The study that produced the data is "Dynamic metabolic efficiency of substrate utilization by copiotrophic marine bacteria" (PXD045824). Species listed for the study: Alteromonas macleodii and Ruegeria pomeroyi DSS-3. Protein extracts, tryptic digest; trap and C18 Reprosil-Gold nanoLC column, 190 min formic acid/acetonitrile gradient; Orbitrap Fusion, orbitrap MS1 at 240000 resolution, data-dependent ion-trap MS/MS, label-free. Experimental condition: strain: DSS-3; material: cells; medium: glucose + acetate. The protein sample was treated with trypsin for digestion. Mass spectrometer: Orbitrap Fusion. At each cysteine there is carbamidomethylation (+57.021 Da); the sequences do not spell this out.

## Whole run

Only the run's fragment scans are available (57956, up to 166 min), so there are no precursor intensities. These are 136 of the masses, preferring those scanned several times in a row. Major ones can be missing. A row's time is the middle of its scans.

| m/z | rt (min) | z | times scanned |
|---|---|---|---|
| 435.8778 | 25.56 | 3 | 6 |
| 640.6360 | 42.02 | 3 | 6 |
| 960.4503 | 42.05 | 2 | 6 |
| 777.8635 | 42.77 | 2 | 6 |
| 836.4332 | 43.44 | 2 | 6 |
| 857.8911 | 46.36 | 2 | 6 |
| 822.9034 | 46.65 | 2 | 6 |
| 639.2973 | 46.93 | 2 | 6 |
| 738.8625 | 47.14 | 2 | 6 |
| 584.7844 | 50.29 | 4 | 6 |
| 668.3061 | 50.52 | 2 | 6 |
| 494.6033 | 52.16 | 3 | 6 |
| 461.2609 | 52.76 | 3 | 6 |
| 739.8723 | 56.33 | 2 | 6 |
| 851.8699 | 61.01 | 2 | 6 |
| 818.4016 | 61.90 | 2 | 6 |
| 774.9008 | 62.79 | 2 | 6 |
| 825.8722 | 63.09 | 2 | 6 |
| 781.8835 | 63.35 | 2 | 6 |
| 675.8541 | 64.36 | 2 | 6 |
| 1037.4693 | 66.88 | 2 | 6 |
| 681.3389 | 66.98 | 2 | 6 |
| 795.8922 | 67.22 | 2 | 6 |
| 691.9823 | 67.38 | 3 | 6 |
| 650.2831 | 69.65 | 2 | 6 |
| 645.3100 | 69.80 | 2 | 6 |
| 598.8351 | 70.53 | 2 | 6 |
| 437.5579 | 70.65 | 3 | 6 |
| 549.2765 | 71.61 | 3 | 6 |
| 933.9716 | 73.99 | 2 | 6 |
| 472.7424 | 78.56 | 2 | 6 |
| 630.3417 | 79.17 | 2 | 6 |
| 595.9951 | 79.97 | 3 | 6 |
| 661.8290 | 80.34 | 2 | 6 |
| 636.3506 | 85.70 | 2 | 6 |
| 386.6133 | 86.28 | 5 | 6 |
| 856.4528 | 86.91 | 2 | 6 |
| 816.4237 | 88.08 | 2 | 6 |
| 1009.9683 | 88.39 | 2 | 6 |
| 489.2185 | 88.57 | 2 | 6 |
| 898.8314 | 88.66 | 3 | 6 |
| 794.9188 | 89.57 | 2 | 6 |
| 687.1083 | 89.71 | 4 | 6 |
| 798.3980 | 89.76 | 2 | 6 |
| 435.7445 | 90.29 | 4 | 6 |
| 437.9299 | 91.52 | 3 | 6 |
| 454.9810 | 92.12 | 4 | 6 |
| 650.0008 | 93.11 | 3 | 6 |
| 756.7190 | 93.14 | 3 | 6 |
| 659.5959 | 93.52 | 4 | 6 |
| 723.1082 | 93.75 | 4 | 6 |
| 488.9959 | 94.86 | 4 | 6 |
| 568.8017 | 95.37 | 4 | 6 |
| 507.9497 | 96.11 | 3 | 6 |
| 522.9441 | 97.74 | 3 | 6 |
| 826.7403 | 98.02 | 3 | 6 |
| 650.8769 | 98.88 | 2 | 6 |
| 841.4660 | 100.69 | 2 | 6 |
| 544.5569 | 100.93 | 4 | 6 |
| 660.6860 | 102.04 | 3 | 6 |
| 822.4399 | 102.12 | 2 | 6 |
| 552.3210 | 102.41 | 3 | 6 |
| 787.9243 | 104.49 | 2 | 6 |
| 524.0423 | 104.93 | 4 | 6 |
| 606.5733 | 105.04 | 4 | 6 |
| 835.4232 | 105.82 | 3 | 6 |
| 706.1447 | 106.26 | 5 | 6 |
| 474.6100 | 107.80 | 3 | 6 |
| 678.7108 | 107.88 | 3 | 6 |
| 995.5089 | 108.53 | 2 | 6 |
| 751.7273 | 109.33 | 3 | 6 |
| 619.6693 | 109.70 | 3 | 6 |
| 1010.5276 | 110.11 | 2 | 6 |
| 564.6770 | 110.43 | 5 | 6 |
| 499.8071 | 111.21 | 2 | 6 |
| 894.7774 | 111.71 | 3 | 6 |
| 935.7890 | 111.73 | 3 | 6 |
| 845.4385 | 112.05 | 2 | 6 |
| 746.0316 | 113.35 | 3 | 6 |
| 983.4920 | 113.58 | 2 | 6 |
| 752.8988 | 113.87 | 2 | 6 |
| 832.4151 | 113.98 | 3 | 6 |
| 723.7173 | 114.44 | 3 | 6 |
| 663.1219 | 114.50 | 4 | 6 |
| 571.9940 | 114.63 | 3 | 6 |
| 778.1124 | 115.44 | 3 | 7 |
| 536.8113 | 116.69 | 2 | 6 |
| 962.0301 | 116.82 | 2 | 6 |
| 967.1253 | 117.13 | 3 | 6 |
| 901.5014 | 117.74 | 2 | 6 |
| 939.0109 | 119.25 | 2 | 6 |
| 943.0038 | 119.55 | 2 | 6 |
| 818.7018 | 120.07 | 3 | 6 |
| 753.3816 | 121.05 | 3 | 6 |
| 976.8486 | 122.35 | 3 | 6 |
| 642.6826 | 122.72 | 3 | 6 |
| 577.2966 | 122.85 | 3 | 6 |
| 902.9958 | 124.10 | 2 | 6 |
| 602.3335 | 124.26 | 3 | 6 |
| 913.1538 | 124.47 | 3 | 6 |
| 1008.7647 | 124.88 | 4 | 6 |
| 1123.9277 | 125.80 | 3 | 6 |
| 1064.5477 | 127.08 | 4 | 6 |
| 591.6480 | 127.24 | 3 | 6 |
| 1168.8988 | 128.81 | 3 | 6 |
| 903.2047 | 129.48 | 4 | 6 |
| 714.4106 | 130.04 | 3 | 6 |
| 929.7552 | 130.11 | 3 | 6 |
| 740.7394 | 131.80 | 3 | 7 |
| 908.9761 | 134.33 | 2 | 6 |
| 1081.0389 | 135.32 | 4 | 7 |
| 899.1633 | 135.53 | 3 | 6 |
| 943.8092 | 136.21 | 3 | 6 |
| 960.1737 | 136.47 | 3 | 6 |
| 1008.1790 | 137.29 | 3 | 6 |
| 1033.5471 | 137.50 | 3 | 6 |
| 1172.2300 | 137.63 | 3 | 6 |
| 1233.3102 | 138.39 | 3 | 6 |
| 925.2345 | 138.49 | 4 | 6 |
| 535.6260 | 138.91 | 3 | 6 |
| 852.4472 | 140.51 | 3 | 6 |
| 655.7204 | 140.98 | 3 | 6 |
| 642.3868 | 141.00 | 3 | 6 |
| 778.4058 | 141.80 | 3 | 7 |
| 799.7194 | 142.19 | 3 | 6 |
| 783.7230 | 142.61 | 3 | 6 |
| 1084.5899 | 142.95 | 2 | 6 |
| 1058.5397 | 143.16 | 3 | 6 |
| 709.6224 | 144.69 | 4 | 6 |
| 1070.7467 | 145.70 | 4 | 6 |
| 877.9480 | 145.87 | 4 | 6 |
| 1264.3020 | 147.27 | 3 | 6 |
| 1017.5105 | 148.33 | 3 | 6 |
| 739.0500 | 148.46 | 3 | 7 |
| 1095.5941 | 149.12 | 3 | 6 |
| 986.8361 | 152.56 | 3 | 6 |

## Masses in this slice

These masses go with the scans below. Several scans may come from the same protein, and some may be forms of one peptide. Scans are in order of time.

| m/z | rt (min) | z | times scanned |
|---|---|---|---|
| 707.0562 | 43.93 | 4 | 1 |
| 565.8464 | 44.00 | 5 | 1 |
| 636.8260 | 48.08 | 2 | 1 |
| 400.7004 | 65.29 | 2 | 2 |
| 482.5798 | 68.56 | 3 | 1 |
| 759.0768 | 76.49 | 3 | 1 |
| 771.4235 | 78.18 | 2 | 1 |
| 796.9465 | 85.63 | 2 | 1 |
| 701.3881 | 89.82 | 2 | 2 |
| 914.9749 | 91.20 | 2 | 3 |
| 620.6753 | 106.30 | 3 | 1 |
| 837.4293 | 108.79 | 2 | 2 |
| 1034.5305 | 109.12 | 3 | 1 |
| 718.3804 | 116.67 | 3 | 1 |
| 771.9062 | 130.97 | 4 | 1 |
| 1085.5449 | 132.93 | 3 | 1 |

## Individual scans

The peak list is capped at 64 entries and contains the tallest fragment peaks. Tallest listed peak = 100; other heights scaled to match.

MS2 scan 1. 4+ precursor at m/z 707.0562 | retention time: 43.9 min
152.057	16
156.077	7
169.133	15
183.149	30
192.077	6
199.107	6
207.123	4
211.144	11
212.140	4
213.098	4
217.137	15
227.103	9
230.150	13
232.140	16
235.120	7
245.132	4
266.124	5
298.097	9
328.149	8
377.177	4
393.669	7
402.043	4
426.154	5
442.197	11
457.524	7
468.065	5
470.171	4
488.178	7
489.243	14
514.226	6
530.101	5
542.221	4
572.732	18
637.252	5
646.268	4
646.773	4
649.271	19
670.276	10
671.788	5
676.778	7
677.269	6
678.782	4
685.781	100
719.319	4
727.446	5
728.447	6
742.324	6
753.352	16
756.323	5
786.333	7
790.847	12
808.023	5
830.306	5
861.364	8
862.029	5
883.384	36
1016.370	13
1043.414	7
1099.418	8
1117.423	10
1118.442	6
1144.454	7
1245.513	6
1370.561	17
Call: LMCHQCGETKPIPETCPHCGAEGR, very high
Source protein: Replication restart protein PriA (priA, Q5LNS6)
Peaks accounted for:
mz,ion
183.15,internal PI-CO
199.11,internal PE-CO
207.12,internal PH-CO
211.14,internal PI
212.14,internal TK-H2O
217.14,a2
227.10,internal PE
230.15,internal TK
232.14,y2
235.12,internal PH
245.13,b2
266.12,internal HQ
298.10,internal CH
328.15,internal PET
393.67,y7^2+
426.15,internal CHQ
442.20,y8^2+
457.52,y12^3+
488.18,internal PETC
489.24,y5
514.23,a4
542.22,b4
572.73,y10^2+
637.25,y11^2+
649.27,y6
670.28,b5
671.79,b11^2+
676.78,y12-H2O^2+
677.27,y12-NH3^2+
678.78,y23^4+
685.78,y12^2+
719.32,y19^3+
742.32,y13^2+
786.33,y7
790.85,y14^2+
830.31,b6
883.38,y8
1016.37,b8
1043.41,y9
1099.42,b9-H2O
1117.42,b9
1144.45,y10
1245.51,b10
1370.56,y12

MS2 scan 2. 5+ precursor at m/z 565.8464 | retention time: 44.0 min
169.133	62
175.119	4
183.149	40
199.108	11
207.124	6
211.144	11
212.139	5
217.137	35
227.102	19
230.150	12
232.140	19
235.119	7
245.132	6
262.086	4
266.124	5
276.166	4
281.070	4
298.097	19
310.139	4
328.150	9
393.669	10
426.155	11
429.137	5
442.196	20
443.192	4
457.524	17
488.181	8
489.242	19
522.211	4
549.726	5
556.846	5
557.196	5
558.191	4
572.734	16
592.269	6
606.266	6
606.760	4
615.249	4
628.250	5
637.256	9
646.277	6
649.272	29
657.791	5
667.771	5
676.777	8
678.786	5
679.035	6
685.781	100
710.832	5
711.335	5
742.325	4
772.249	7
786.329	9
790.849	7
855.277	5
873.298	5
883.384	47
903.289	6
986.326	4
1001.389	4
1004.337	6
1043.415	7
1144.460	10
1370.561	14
The same neutral mass as scan 1, in a different charge state and at about the same time. Recurring here: that scan's y10, y10^2+, y11^2+, y12, y12^2+, y12^3+, y13^2+ and y14^2+.
Call: LMCHQCGETKPIPETCPHCGAEGR, very high
Source protein: Replication restart protein PriA (priA, Q5LNS6)
Peaks accounted for:
mz,ion
175.12,y1
183.15,internal PI-CO
199.11,internal PE-CO
207.12,internal PH-CO
211.14,internal PI
212.14,internal TK-H2O
217.14,a2
227.10,internal PE
230.15,internal TK
232.14,y2
235.12,internal PH
245.13,b2
262.09,internal TC
266.12,internal HQ
298.10,internal CH
310.14,internal PET-H2O
328.15,internal PET
393.67,y7^2+
426.16,internal CHQ
429.14,internal MCH
442.20,y8^2+
457.52,y12^3+
488.18,internal PETC
489.24,y5
522.21,y9^2+
557.20,internal MCHQ
572.73,y10^2+
628.25,y11-H2O^2+
637.26,y11^2+
649.27,y6
676.78,y12-H2O^2+
685.78,y12^2+
742.33,y13^2+
786.33,y7
790.85,y14^2+
883.38,y8
1043.42,y9
1144.46,y10
1370.56,y12

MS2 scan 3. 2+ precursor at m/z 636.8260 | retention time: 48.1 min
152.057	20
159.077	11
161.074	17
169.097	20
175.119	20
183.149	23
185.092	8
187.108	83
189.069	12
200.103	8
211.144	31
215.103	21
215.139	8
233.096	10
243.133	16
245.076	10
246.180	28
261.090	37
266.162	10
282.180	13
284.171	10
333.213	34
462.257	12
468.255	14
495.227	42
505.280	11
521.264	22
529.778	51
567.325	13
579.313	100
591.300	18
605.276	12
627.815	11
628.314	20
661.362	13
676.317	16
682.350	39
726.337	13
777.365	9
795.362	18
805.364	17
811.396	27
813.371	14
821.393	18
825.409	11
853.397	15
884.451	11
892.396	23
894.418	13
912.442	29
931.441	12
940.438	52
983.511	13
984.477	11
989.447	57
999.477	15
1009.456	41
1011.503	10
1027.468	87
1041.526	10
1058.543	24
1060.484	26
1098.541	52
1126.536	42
Call: DVPRVDEESVK, very high
Source protein: Nucleoside triphosphate pyrophosphatase (SPO3892, Q5LLN0)
Peaks accounted for:
mz,ion
187.11,a2
215.10,b2
245.08,internal DE
246.18,y2
284.17,b5^2+
333.21,y3
462.26,y4
468.26,b4
521.26,y9-NH3^2+
529.78,y9^2+
567.33,b5
579.31,y10^2+
591.30,y5
627.82,parent-H2O^2+
628.31,parent-NH3^2+
682.35,b6
726.34,internal PRVDEE
811.40,b7
912.44,a8
940.44,b8
999.48,a9
1009.46,b9-H2O
1027.47,b9
1041.53,y9-NH3
1058.54,y9
1098.54,a10
1126.54,b10

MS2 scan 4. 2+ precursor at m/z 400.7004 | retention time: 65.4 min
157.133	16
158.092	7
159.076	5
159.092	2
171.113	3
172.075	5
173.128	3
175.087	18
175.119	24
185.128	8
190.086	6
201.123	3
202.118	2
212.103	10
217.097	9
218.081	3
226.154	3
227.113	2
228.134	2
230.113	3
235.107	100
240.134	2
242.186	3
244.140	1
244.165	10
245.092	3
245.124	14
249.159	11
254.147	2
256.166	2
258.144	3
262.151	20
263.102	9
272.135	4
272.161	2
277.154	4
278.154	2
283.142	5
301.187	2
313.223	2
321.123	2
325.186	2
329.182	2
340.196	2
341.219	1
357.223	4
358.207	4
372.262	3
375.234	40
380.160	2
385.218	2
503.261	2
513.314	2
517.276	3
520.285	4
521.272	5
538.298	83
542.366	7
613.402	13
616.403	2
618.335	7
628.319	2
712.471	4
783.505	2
Call: no reliable match
Some peaks fit a peptide that may have been co-isolated: AAIASAVAGLKPK, charge 3, m/z 399.58; its peaks: y2 244.17, b3 256.17, y3 372.26, y5 542.37, y6 613.40, y7 712.47, y8 783.51

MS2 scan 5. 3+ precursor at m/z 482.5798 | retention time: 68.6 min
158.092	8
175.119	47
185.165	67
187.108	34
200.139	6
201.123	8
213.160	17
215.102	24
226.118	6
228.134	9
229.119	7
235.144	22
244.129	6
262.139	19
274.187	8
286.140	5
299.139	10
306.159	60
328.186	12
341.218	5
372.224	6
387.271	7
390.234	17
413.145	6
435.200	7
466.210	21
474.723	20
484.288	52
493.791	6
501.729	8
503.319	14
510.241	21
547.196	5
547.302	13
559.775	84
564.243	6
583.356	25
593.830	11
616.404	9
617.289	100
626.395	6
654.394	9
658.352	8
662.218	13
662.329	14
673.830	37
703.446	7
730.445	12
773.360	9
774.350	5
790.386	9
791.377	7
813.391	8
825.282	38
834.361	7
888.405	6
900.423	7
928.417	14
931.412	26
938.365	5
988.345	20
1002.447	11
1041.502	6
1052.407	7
Call: VLDVAPMREEMR, very high
Source protein: Replication restart protein PriA (priA, Q5LNS6)
Peaks accounted for:
mz,ion
158.09,y1-NH3
175.12,y1
185.17,a2
187.11,internal DV-CO
201.12,internal LD-CO
213.16,b2
215.10,internal DV
229.12,internal LD
286.14,internal DVA
306.16,y2
328.19,b3
435.20,y3
466.21,y7-NH3^2+
474.72,y7^2+
501.73,y8-NH3^2+
510.24,y8^2+
559.78,y9^2+
564.24,y4
617.29,y10^2+
673.83,y11^2+
834.36,y6-NH3
931.41,y7-NH3
1002.45,y8-NH3
Likely interfering peptide: VYYDRDCDINLIKDK, charge 4, m/z 483.24; its peaks: y2 262.14, y3 390.23, y4 503.32, y5 616.40, y6 730.45

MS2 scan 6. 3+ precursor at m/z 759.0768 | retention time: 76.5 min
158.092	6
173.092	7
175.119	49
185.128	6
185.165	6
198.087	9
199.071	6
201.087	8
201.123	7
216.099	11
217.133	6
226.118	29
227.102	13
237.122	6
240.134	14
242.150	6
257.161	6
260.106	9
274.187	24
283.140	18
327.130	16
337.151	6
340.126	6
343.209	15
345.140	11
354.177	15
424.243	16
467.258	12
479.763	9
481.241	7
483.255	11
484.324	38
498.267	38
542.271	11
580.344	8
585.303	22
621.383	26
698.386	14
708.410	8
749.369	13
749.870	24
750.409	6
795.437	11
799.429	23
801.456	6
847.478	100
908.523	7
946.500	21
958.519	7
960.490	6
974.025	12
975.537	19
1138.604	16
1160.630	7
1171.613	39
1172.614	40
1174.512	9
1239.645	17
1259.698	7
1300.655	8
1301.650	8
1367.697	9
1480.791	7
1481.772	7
Call: AEKPGQALLQTYQPEHPVIR, very high
Source protein: Replication restart protein PriA (priA, Q5LNS6)
Peaks accounted for:
mz,ion
158.09,y1-NH3
173.09,a2
175.12,y1
201.09,b2
283.14,internal PGQ
354.18,internal PGQA
424.24,y7^2+
467.26,internal PGQAL
479.76,y8-NH3^2+
483.26,b5
484.32,y4
580.34,internal PGQALL
621.38,y5
795.44,b8
847.48,y7
908.52,b9
958.52,y8-NH3
974.03,y17^2+
975.54,y8
1138.60,y9
1239.65,y10
1367.70,y11
1480.79,y12
Likely interfering peptide: QSEPQFTLSPPER, charge 2, m/z 758.38; its peaks: b2 216.10, b3 345.14, y4 498.27, y5 585.30, y6 698.39, y7 799.43, y8 946.50, y10 1171.61, y11 1300.66

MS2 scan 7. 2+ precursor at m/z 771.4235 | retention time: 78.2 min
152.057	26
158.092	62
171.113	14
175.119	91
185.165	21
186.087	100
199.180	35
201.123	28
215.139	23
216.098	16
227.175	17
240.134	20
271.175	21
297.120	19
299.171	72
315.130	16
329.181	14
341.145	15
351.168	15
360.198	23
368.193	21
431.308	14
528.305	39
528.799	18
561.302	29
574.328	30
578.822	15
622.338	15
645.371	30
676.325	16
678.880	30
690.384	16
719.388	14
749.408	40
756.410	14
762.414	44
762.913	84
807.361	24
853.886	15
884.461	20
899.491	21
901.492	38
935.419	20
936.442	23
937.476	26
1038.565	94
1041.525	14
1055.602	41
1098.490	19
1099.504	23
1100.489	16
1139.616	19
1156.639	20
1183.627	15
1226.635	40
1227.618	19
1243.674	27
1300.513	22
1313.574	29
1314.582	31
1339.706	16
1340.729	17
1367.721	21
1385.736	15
Call: NALSTPLSELRGQR, high
Source protein: Uncharacterized protein (SPO3814, Q5LLV7)
Peaks accounted for:
mz,ion
158.09,a2
175.12,y1
186.09,b2
201.12,internal LS
271.18,a3
299.17,b3
360.20,y3
368.19,b4-H2O
528.31,y9^2+
578.82,y10^2+
622.34,y11^2+
678.88,y12^2+
762.41,parent-H2O^2+
762.91,parent-NH3^2+
1038.57,y9-NH3
1055.60,y9
1139.62,y10-NH3
1156.64,y10
1226.64,y11-NH3
1243.67,y11
1367.72,b13

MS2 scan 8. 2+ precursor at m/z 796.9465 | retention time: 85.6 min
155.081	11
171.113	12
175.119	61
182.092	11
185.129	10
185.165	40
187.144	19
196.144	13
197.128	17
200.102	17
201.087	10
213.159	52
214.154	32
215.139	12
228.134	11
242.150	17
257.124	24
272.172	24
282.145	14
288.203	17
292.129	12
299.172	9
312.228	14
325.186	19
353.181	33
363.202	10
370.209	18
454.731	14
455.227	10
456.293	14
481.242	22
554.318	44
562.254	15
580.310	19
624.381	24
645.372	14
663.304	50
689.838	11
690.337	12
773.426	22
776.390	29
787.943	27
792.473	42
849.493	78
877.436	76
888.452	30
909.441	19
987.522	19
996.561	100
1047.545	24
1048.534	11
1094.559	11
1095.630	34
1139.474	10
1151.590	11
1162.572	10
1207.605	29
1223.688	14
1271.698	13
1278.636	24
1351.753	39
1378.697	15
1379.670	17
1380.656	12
Call: QIGAQVFGPAPAPIAR, very high
Source protein: Replication restart protein PriA (priA, Q5LNS6)
Peaks accounted for:
mz,ion
175.12,y1
214.15,a2
242.15,b2
257.12,internal GAQ
282.15,b3-NH3
299.17,b3
353.18,b4-NH3
370.21,b4
456.29,y4
481.24,b5-NH3
580.31,b6-NH3
624.38,y6
787.94,parent-H2O^2+
792.47,y8
849.49,y9
996.56,y10
1095.63,y11
1223.69,y12
1351.75,y14
Likely interfering peptide: LVVAGYVDQGGSGIVR, charge 2, m/z 795.43; its peaks: b2 213.16, b3 312.23, y7 645.37, y8 773.43, y9 888.45, y10 987.52, y12 1207.61, y13 1278.64

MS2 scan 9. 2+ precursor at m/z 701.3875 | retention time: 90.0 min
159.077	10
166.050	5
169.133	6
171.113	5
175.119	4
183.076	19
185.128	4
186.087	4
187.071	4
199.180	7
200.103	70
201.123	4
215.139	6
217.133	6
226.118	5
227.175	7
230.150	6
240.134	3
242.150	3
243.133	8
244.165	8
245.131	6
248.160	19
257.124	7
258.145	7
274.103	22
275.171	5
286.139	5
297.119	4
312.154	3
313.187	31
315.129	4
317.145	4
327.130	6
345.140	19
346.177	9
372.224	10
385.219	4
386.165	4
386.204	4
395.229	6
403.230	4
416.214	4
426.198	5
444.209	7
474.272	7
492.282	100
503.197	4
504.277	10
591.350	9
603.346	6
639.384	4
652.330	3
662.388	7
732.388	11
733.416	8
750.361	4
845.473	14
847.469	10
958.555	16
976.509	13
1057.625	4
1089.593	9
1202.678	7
Call: AQLLENAAVPFTK, very high
Source protein: Nucleoside triphosphate pyrophosphatase (SPO3892, Q5LLN0)
Peaks accounted for:
mz,ion
171.11,internal AV
183.08,b2-NH3
186.09,internal NA
199.18,internal LL-CO
200.10,b2
215.14,internal LE-CO
227.18,internal LL
230.15,y2-H2O
242.15,internal QL
243.13,internal LE
248.16,y2
257.12,internal NAA
297.12,internal ENA-H2O
313.19,b3
315.13,internal ENA
346.18,internal PFT
386.17,internal ENAA
395.23,y3
474.27,y4-H2O
492.28,y4
591.35,y5
652.33,b6-NH3
662.39,y6
847.47,y8
976.51,y9
1089.59,y10
1202.68,y11

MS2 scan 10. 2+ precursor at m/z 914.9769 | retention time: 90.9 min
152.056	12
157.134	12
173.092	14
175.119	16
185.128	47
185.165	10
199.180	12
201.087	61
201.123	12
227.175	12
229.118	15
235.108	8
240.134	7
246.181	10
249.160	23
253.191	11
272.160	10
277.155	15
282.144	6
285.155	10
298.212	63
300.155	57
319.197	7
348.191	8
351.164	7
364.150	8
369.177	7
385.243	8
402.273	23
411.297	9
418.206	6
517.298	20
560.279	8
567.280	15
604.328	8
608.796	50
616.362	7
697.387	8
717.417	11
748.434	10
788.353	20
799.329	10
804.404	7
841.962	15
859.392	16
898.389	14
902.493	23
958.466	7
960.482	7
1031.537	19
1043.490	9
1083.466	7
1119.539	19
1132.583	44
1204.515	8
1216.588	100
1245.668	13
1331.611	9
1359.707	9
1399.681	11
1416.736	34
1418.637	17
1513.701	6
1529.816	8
Call: ALILSDPPSMAEGEVTAK, high
Source protein: Feruloyl-CoA synthetase (fcs, Q5LM68)
Peaks accounted for:
mz,ion
157.13,a2
185.13,b2
201.12,y2-NH3
272.16,internal VTA
282.14,internal PPS
298.21,b3
319.20,y3
411.30,b4
560.28,y11^2+
604.33,y6
608.80,y12^2+
804.40,y8
1119.54,y11
1216.59,y12
1331.61,y13
1418.64,y14
1513.70,y15-H2O
Likely interfering peptide: AEVIGNLTEGQTVDGVVK, charge 2, m/z 914.99; its peaks: b2 201.09, y2 246.18, b3 300.16, y4 402.27, y5 517.30, y6 616.36, b7 697.39, y7 717.42, y9 902.49, y10 1031.54, y11 1132.58, y12 1245.67, y13 1359.71, y14 1416.74, y15 1529.82

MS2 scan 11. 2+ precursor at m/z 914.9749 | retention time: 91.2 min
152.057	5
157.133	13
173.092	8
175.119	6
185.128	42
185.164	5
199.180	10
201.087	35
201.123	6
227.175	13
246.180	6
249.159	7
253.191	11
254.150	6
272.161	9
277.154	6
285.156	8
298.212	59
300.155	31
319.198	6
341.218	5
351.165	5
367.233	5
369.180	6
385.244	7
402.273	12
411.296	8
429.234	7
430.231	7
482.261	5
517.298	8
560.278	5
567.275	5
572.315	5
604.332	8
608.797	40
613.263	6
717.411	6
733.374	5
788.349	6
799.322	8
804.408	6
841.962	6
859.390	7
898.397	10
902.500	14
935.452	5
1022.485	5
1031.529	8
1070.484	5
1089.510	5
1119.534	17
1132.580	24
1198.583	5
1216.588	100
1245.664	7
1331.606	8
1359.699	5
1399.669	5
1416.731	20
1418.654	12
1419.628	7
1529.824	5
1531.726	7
Same precursor as scan 10 and at about the same time. Shared peaks include that scan's y6, y8, y11, y11^2+, y12, y12^2+, y13 and y14.
Call: ALILSDPPSMAEGEVTAK, very high
Source protein: Feruloyl-CoA synthetase (fcs, Q5LM68)
Peaks accounted for:
mz,ion
157.13,a2
173.09,internal TA
185.13,b2
199.18,internal LI-CO
201.12,y2-NH3
227.18,internal LI
254.15,internal VTA-H2O
272.16,internal VTA
298.21,b3
319.20,y3
411.30,b4
429.23,internal ILSD
560.28,y11^2+
604.33,y6
608.80,y12^2+
613.26,internal PPSMAE
733.37,y7
804.41,y8
935.45,y9
1022.49,y10
1119.53,y11
1198.58,y12-H2O
1216.59,y12
1331.61,y13
1418.65,y14
1531.73,y15
Likely interfering peptide: AEVIGNLTEGQTVDGVVK, charge 2, m/z 914.99; its peaks: b2 201.09, y2 246.18, b3 300.16, y4 402.27, y5 517.30, y7 717.41, y9 902.50, y10 1031.53, y11 1132.58, y12 1245.66, y14 1416.73, y15 1529.82

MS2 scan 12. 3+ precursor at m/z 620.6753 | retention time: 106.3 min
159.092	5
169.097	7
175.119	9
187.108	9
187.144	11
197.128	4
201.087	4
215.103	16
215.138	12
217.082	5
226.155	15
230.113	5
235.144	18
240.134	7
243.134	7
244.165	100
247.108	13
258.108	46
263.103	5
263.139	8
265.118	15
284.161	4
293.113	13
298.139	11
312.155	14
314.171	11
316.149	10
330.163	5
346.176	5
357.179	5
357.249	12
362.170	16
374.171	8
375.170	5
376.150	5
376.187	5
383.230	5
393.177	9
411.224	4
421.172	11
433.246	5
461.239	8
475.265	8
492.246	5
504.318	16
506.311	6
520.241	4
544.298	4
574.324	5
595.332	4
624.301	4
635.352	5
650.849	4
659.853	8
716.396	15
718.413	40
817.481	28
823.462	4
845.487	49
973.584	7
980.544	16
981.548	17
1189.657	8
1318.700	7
Call: VDTIIESEKPLEIFAR, very high
Source protein: Uncharacterized protein (SPO3814, Q5LLV7)
Peaks accounted for:
mz,ion
175.12,y1
187.11,a2
215.10,b2
298.14,b3-H2O
312.16,internal DTI-H2O
316.15,b3
330.16,internal DTI
411.22,b4-H2O
461.24,internal EIFA
506.31,y4
595.33,y10^2+
635.35,y5
650.85,y11-H2O^2+
659.85,y11^2+
716.40,y12^2+
823.46,y14^2+
845.49,y7
973.58,y8
1189.66,y10
1318.70,y11
Likely interfering peptide: GAEYVVDFLPK, charge 2, m/z 619.33; its peaks: y2 244.17, b3 258.11, y3 357.25, b4 421.17, y4 504.32, b5 520.24, y6 718.41, y7 817.48, y8 980.54

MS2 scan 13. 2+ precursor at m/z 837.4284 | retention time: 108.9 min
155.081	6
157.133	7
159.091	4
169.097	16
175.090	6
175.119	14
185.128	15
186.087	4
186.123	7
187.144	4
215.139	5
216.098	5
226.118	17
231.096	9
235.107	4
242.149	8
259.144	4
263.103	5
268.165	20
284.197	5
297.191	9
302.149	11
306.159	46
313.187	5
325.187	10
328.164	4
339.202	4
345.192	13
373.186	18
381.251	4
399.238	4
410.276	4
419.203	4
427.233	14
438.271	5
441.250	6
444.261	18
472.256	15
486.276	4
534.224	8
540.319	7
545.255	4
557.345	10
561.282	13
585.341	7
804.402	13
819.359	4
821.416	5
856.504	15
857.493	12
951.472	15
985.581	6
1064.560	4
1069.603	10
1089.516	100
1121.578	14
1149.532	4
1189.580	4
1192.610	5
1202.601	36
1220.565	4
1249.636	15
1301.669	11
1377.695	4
Call: FGPAVLPQMQAIDMR, high
Source protein: Replication restart protein PriA (priA, Q5LNS6)
Peaks accounted for:
mz,ion
175.12,y1
226.12,internal GPA
268.17,internal PAV
284.20,internal AVL
302.15,b3
306.16,y2
313.19,internal QAI
325.19,internal GPAV
339.20,internal LPQ
345.19,a4
373.19,b4
381.25,internal PAVL
438.27,internal VLPQ
444.26,a5
472.26,b5
557.35,a6
585.34,b6
1089.52,y9
1202.60,y10
1301.67,y11

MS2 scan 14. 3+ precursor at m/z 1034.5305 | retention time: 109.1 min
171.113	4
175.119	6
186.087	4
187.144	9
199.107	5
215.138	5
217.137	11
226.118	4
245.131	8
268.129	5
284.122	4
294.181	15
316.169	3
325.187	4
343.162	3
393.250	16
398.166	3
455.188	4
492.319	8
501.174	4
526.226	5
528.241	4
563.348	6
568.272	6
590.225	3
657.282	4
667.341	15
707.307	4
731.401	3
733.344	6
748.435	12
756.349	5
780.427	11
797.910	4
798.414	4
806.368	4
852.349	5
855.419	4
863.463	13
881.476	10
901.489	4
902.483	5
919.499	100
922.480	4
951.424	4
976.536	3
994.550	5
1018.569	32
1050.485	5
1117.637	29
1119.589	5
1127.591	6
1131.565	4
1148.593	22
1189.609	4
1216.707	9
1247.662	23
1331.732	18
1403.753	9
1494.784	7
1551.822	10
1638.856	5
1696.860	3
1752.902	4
Call: no reliable match
Some peaks fit a peptide that may have been co-isolated: MLAGGSGYDVVVPTGTFLQR, charge 2, m/z 1034.53; its peaks: y1 175.12, b2 245.13, b3 316.17, y8 919.50, b10 951.42, y9 1018.57, y10 1117.64, y11 1216.71, y12 1331.73, y14 1551.82, y15 1638.86, y17 1752.90

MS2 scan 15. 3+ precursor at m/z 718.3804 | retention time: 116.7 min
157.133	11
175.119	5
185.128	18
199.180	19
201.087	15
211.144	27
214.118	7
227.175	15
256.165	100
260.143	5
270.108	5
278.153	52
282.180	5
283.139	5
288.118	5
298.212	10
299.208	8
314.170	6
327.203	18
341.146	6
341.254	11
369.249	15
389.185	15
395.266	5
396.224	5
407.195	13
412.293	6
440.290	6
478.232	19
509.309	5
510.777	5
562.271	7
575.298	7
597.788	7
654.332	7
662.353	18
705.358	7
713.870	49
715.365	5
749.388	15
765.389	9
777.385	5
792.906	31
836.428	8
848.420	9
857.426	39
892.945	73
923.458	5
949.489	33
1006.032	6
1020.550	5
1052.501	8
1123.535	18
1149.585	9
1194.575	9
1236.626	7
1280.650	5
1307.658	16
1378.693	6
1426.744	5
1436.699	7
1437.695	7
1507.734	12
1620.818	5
Call: AALLAESAPPRDIADALAEMK, very high
Source protein: Nucleoside triphosphate pyrophosphatase (SPO3892, Q5LLN0)
Peaks accounted for:
mz,ion
157.13,internal AL-CO
185.13,internal AL
199.18,internal LL-CO
201.09,internal AE
227.18,internal LL
256.17,b3
260.14,y2-H2O
270.11,internal AES-H2O
278.15,y2
288.12,internal AES
298.21,internal ALL
314.17,internal LAE
341.25,a4
369.25,b4
389.19,y3-H2O
407.20,y3
412.29,a5
440.29,b5
478.23,y4
662.35,y6
705.36,y13-NH3^2+
713.87,y13^2+
749.39,y14^2+
777.39,y7
792.91,y15^2+
848.42,y8
857.43,y16^2+
892.95,y17^2+
949.49,y18^2+
1006.03,y19^2+
1426.74,y13

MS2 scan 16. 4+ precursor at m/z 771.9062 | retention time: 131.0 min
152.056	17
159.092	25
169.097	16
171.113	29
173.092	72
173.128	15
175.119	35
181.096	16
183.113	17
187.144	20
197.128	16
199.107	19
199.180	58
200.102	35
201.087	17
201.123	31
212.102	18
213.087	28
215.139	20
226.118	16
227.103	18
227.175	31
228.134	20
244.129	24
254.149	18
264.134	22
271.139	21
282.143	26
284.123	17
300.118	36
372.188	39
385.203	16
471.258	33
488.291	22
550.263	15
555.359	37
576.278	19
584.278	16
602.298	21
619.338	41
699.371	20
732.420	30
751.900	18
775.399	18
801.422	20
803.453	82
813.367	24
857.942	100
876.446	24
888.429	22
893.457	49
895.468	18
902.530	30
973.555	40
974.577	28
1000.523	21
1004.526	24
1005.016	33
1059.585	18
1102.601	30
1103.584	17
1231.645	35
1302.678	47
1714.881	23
Call: unknown

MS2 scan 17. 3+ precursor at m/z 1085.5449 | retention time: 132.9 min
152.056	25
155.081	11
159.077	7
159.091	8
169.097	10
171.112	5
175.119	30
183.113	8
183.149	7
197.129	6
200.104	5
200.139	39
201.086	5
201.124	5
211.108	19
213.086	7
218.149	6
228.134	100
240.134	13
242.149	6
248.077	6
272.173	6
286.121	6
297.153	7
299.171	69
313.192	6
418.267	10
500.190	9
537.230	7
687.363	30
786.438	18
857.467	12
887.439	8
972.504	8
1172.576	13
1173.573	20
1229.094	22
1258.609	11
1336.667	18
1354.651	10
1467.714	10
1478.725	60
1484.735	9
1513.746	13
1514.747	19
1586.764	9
Call: NLAPGMTLLGELERESGDISGAADAVGPDTVAK, high
Source protein: Feruloyl-CoA synthetase (fcs, Q5LM68)
Peaks accounted for:
mz,ion
155.08,internal PG
169.10,internal AP
171.11,internal LG
200.10,internal GAA
200.14,a2
201.12,y2-NH3
211.11,b2-NH3
213.09,internal PD
218.15,y2
228.13,b2
286.12,internal PGM
299.17,b3
418.27,y4
687.36,y7
786.44,y8
857.47,y9
972.50,y10
1172.58,y24^2+
1229.09,y25^2+
1258.61,y14
1478.73,y30^2+

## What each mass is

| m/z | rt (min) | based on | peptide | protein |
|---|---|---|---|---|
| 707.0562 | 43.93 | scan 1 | LMCHQCGETKPIPETCPHCGAEGR | priA |
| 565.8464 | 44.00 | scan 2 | LMCHQCGETKPIPETCPHCGAEGR | priA |
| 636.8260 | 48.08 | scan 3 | DVPRVDEESVK | SPO3892 |
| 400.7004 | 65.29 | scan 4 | unassigned | - |
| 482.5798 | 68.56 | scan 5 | VLDVAPMREEMR | priA |
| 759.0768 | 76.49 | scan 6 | AEKPGQALLQTYQPEHPVIR | priA |
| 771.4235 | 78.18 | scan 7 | NALSTPLSELRGQR | Uncharacterized protein (Q5LLV7) |
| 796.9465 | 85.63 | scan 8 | QIGAQVFGPAPAPIAR | priA |
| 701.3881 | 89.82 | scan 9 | AQLLENAAVPFTK | SPO3892 |
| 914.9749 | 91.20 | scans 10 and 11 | ALILSDPPSMAEGEVTAK | fcs |
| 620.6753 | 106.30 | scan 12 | VDTIIESEKPLEIFAR | Uncharacterized protein (Q5LLV7) |
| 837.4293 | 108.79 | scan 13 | FGPAVLPQMQAIDMR | priA |
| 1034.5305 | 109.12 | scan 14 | unassigned | - |
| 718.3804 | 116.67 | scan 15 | AALLAESAPPRDIADALAEMK | SPO3892 |
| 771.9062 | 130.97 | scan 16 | unassigned | - |
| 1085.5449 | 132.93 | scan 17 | NLAPGMTLLGELERESGDISGAADAVGPDTVAK | fcs |

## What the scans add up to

- Scans 1, 2, 5, 6, 8 and 13: 5 peptides of Replication restart protein PriA (priA, Q5LNS6). These scans cover residues 77-88, 386-400, 468-491, 596-615 and 673-688 of its 736 residues.
- Scans 3, 9 and 15: 3 peptides of Nucleoside triphosphate pyrophosphatase (SPO3892, Q5LLN0). These scans cover residues 15-59 of its 199 residues.
- Scans 7 and 12: 2 peptides of Uncharacterized protein (SPO3814, Q5LLV7). These scans cover residues 23-36 and 167-182 of its 253 residues.
- Scans 10, 11 and 17: 2 peptides of Feruloyl-CoA synthetase (fcs, Q5LM68). These scans cover residues 142-174 and 520-537 of its 568 residues.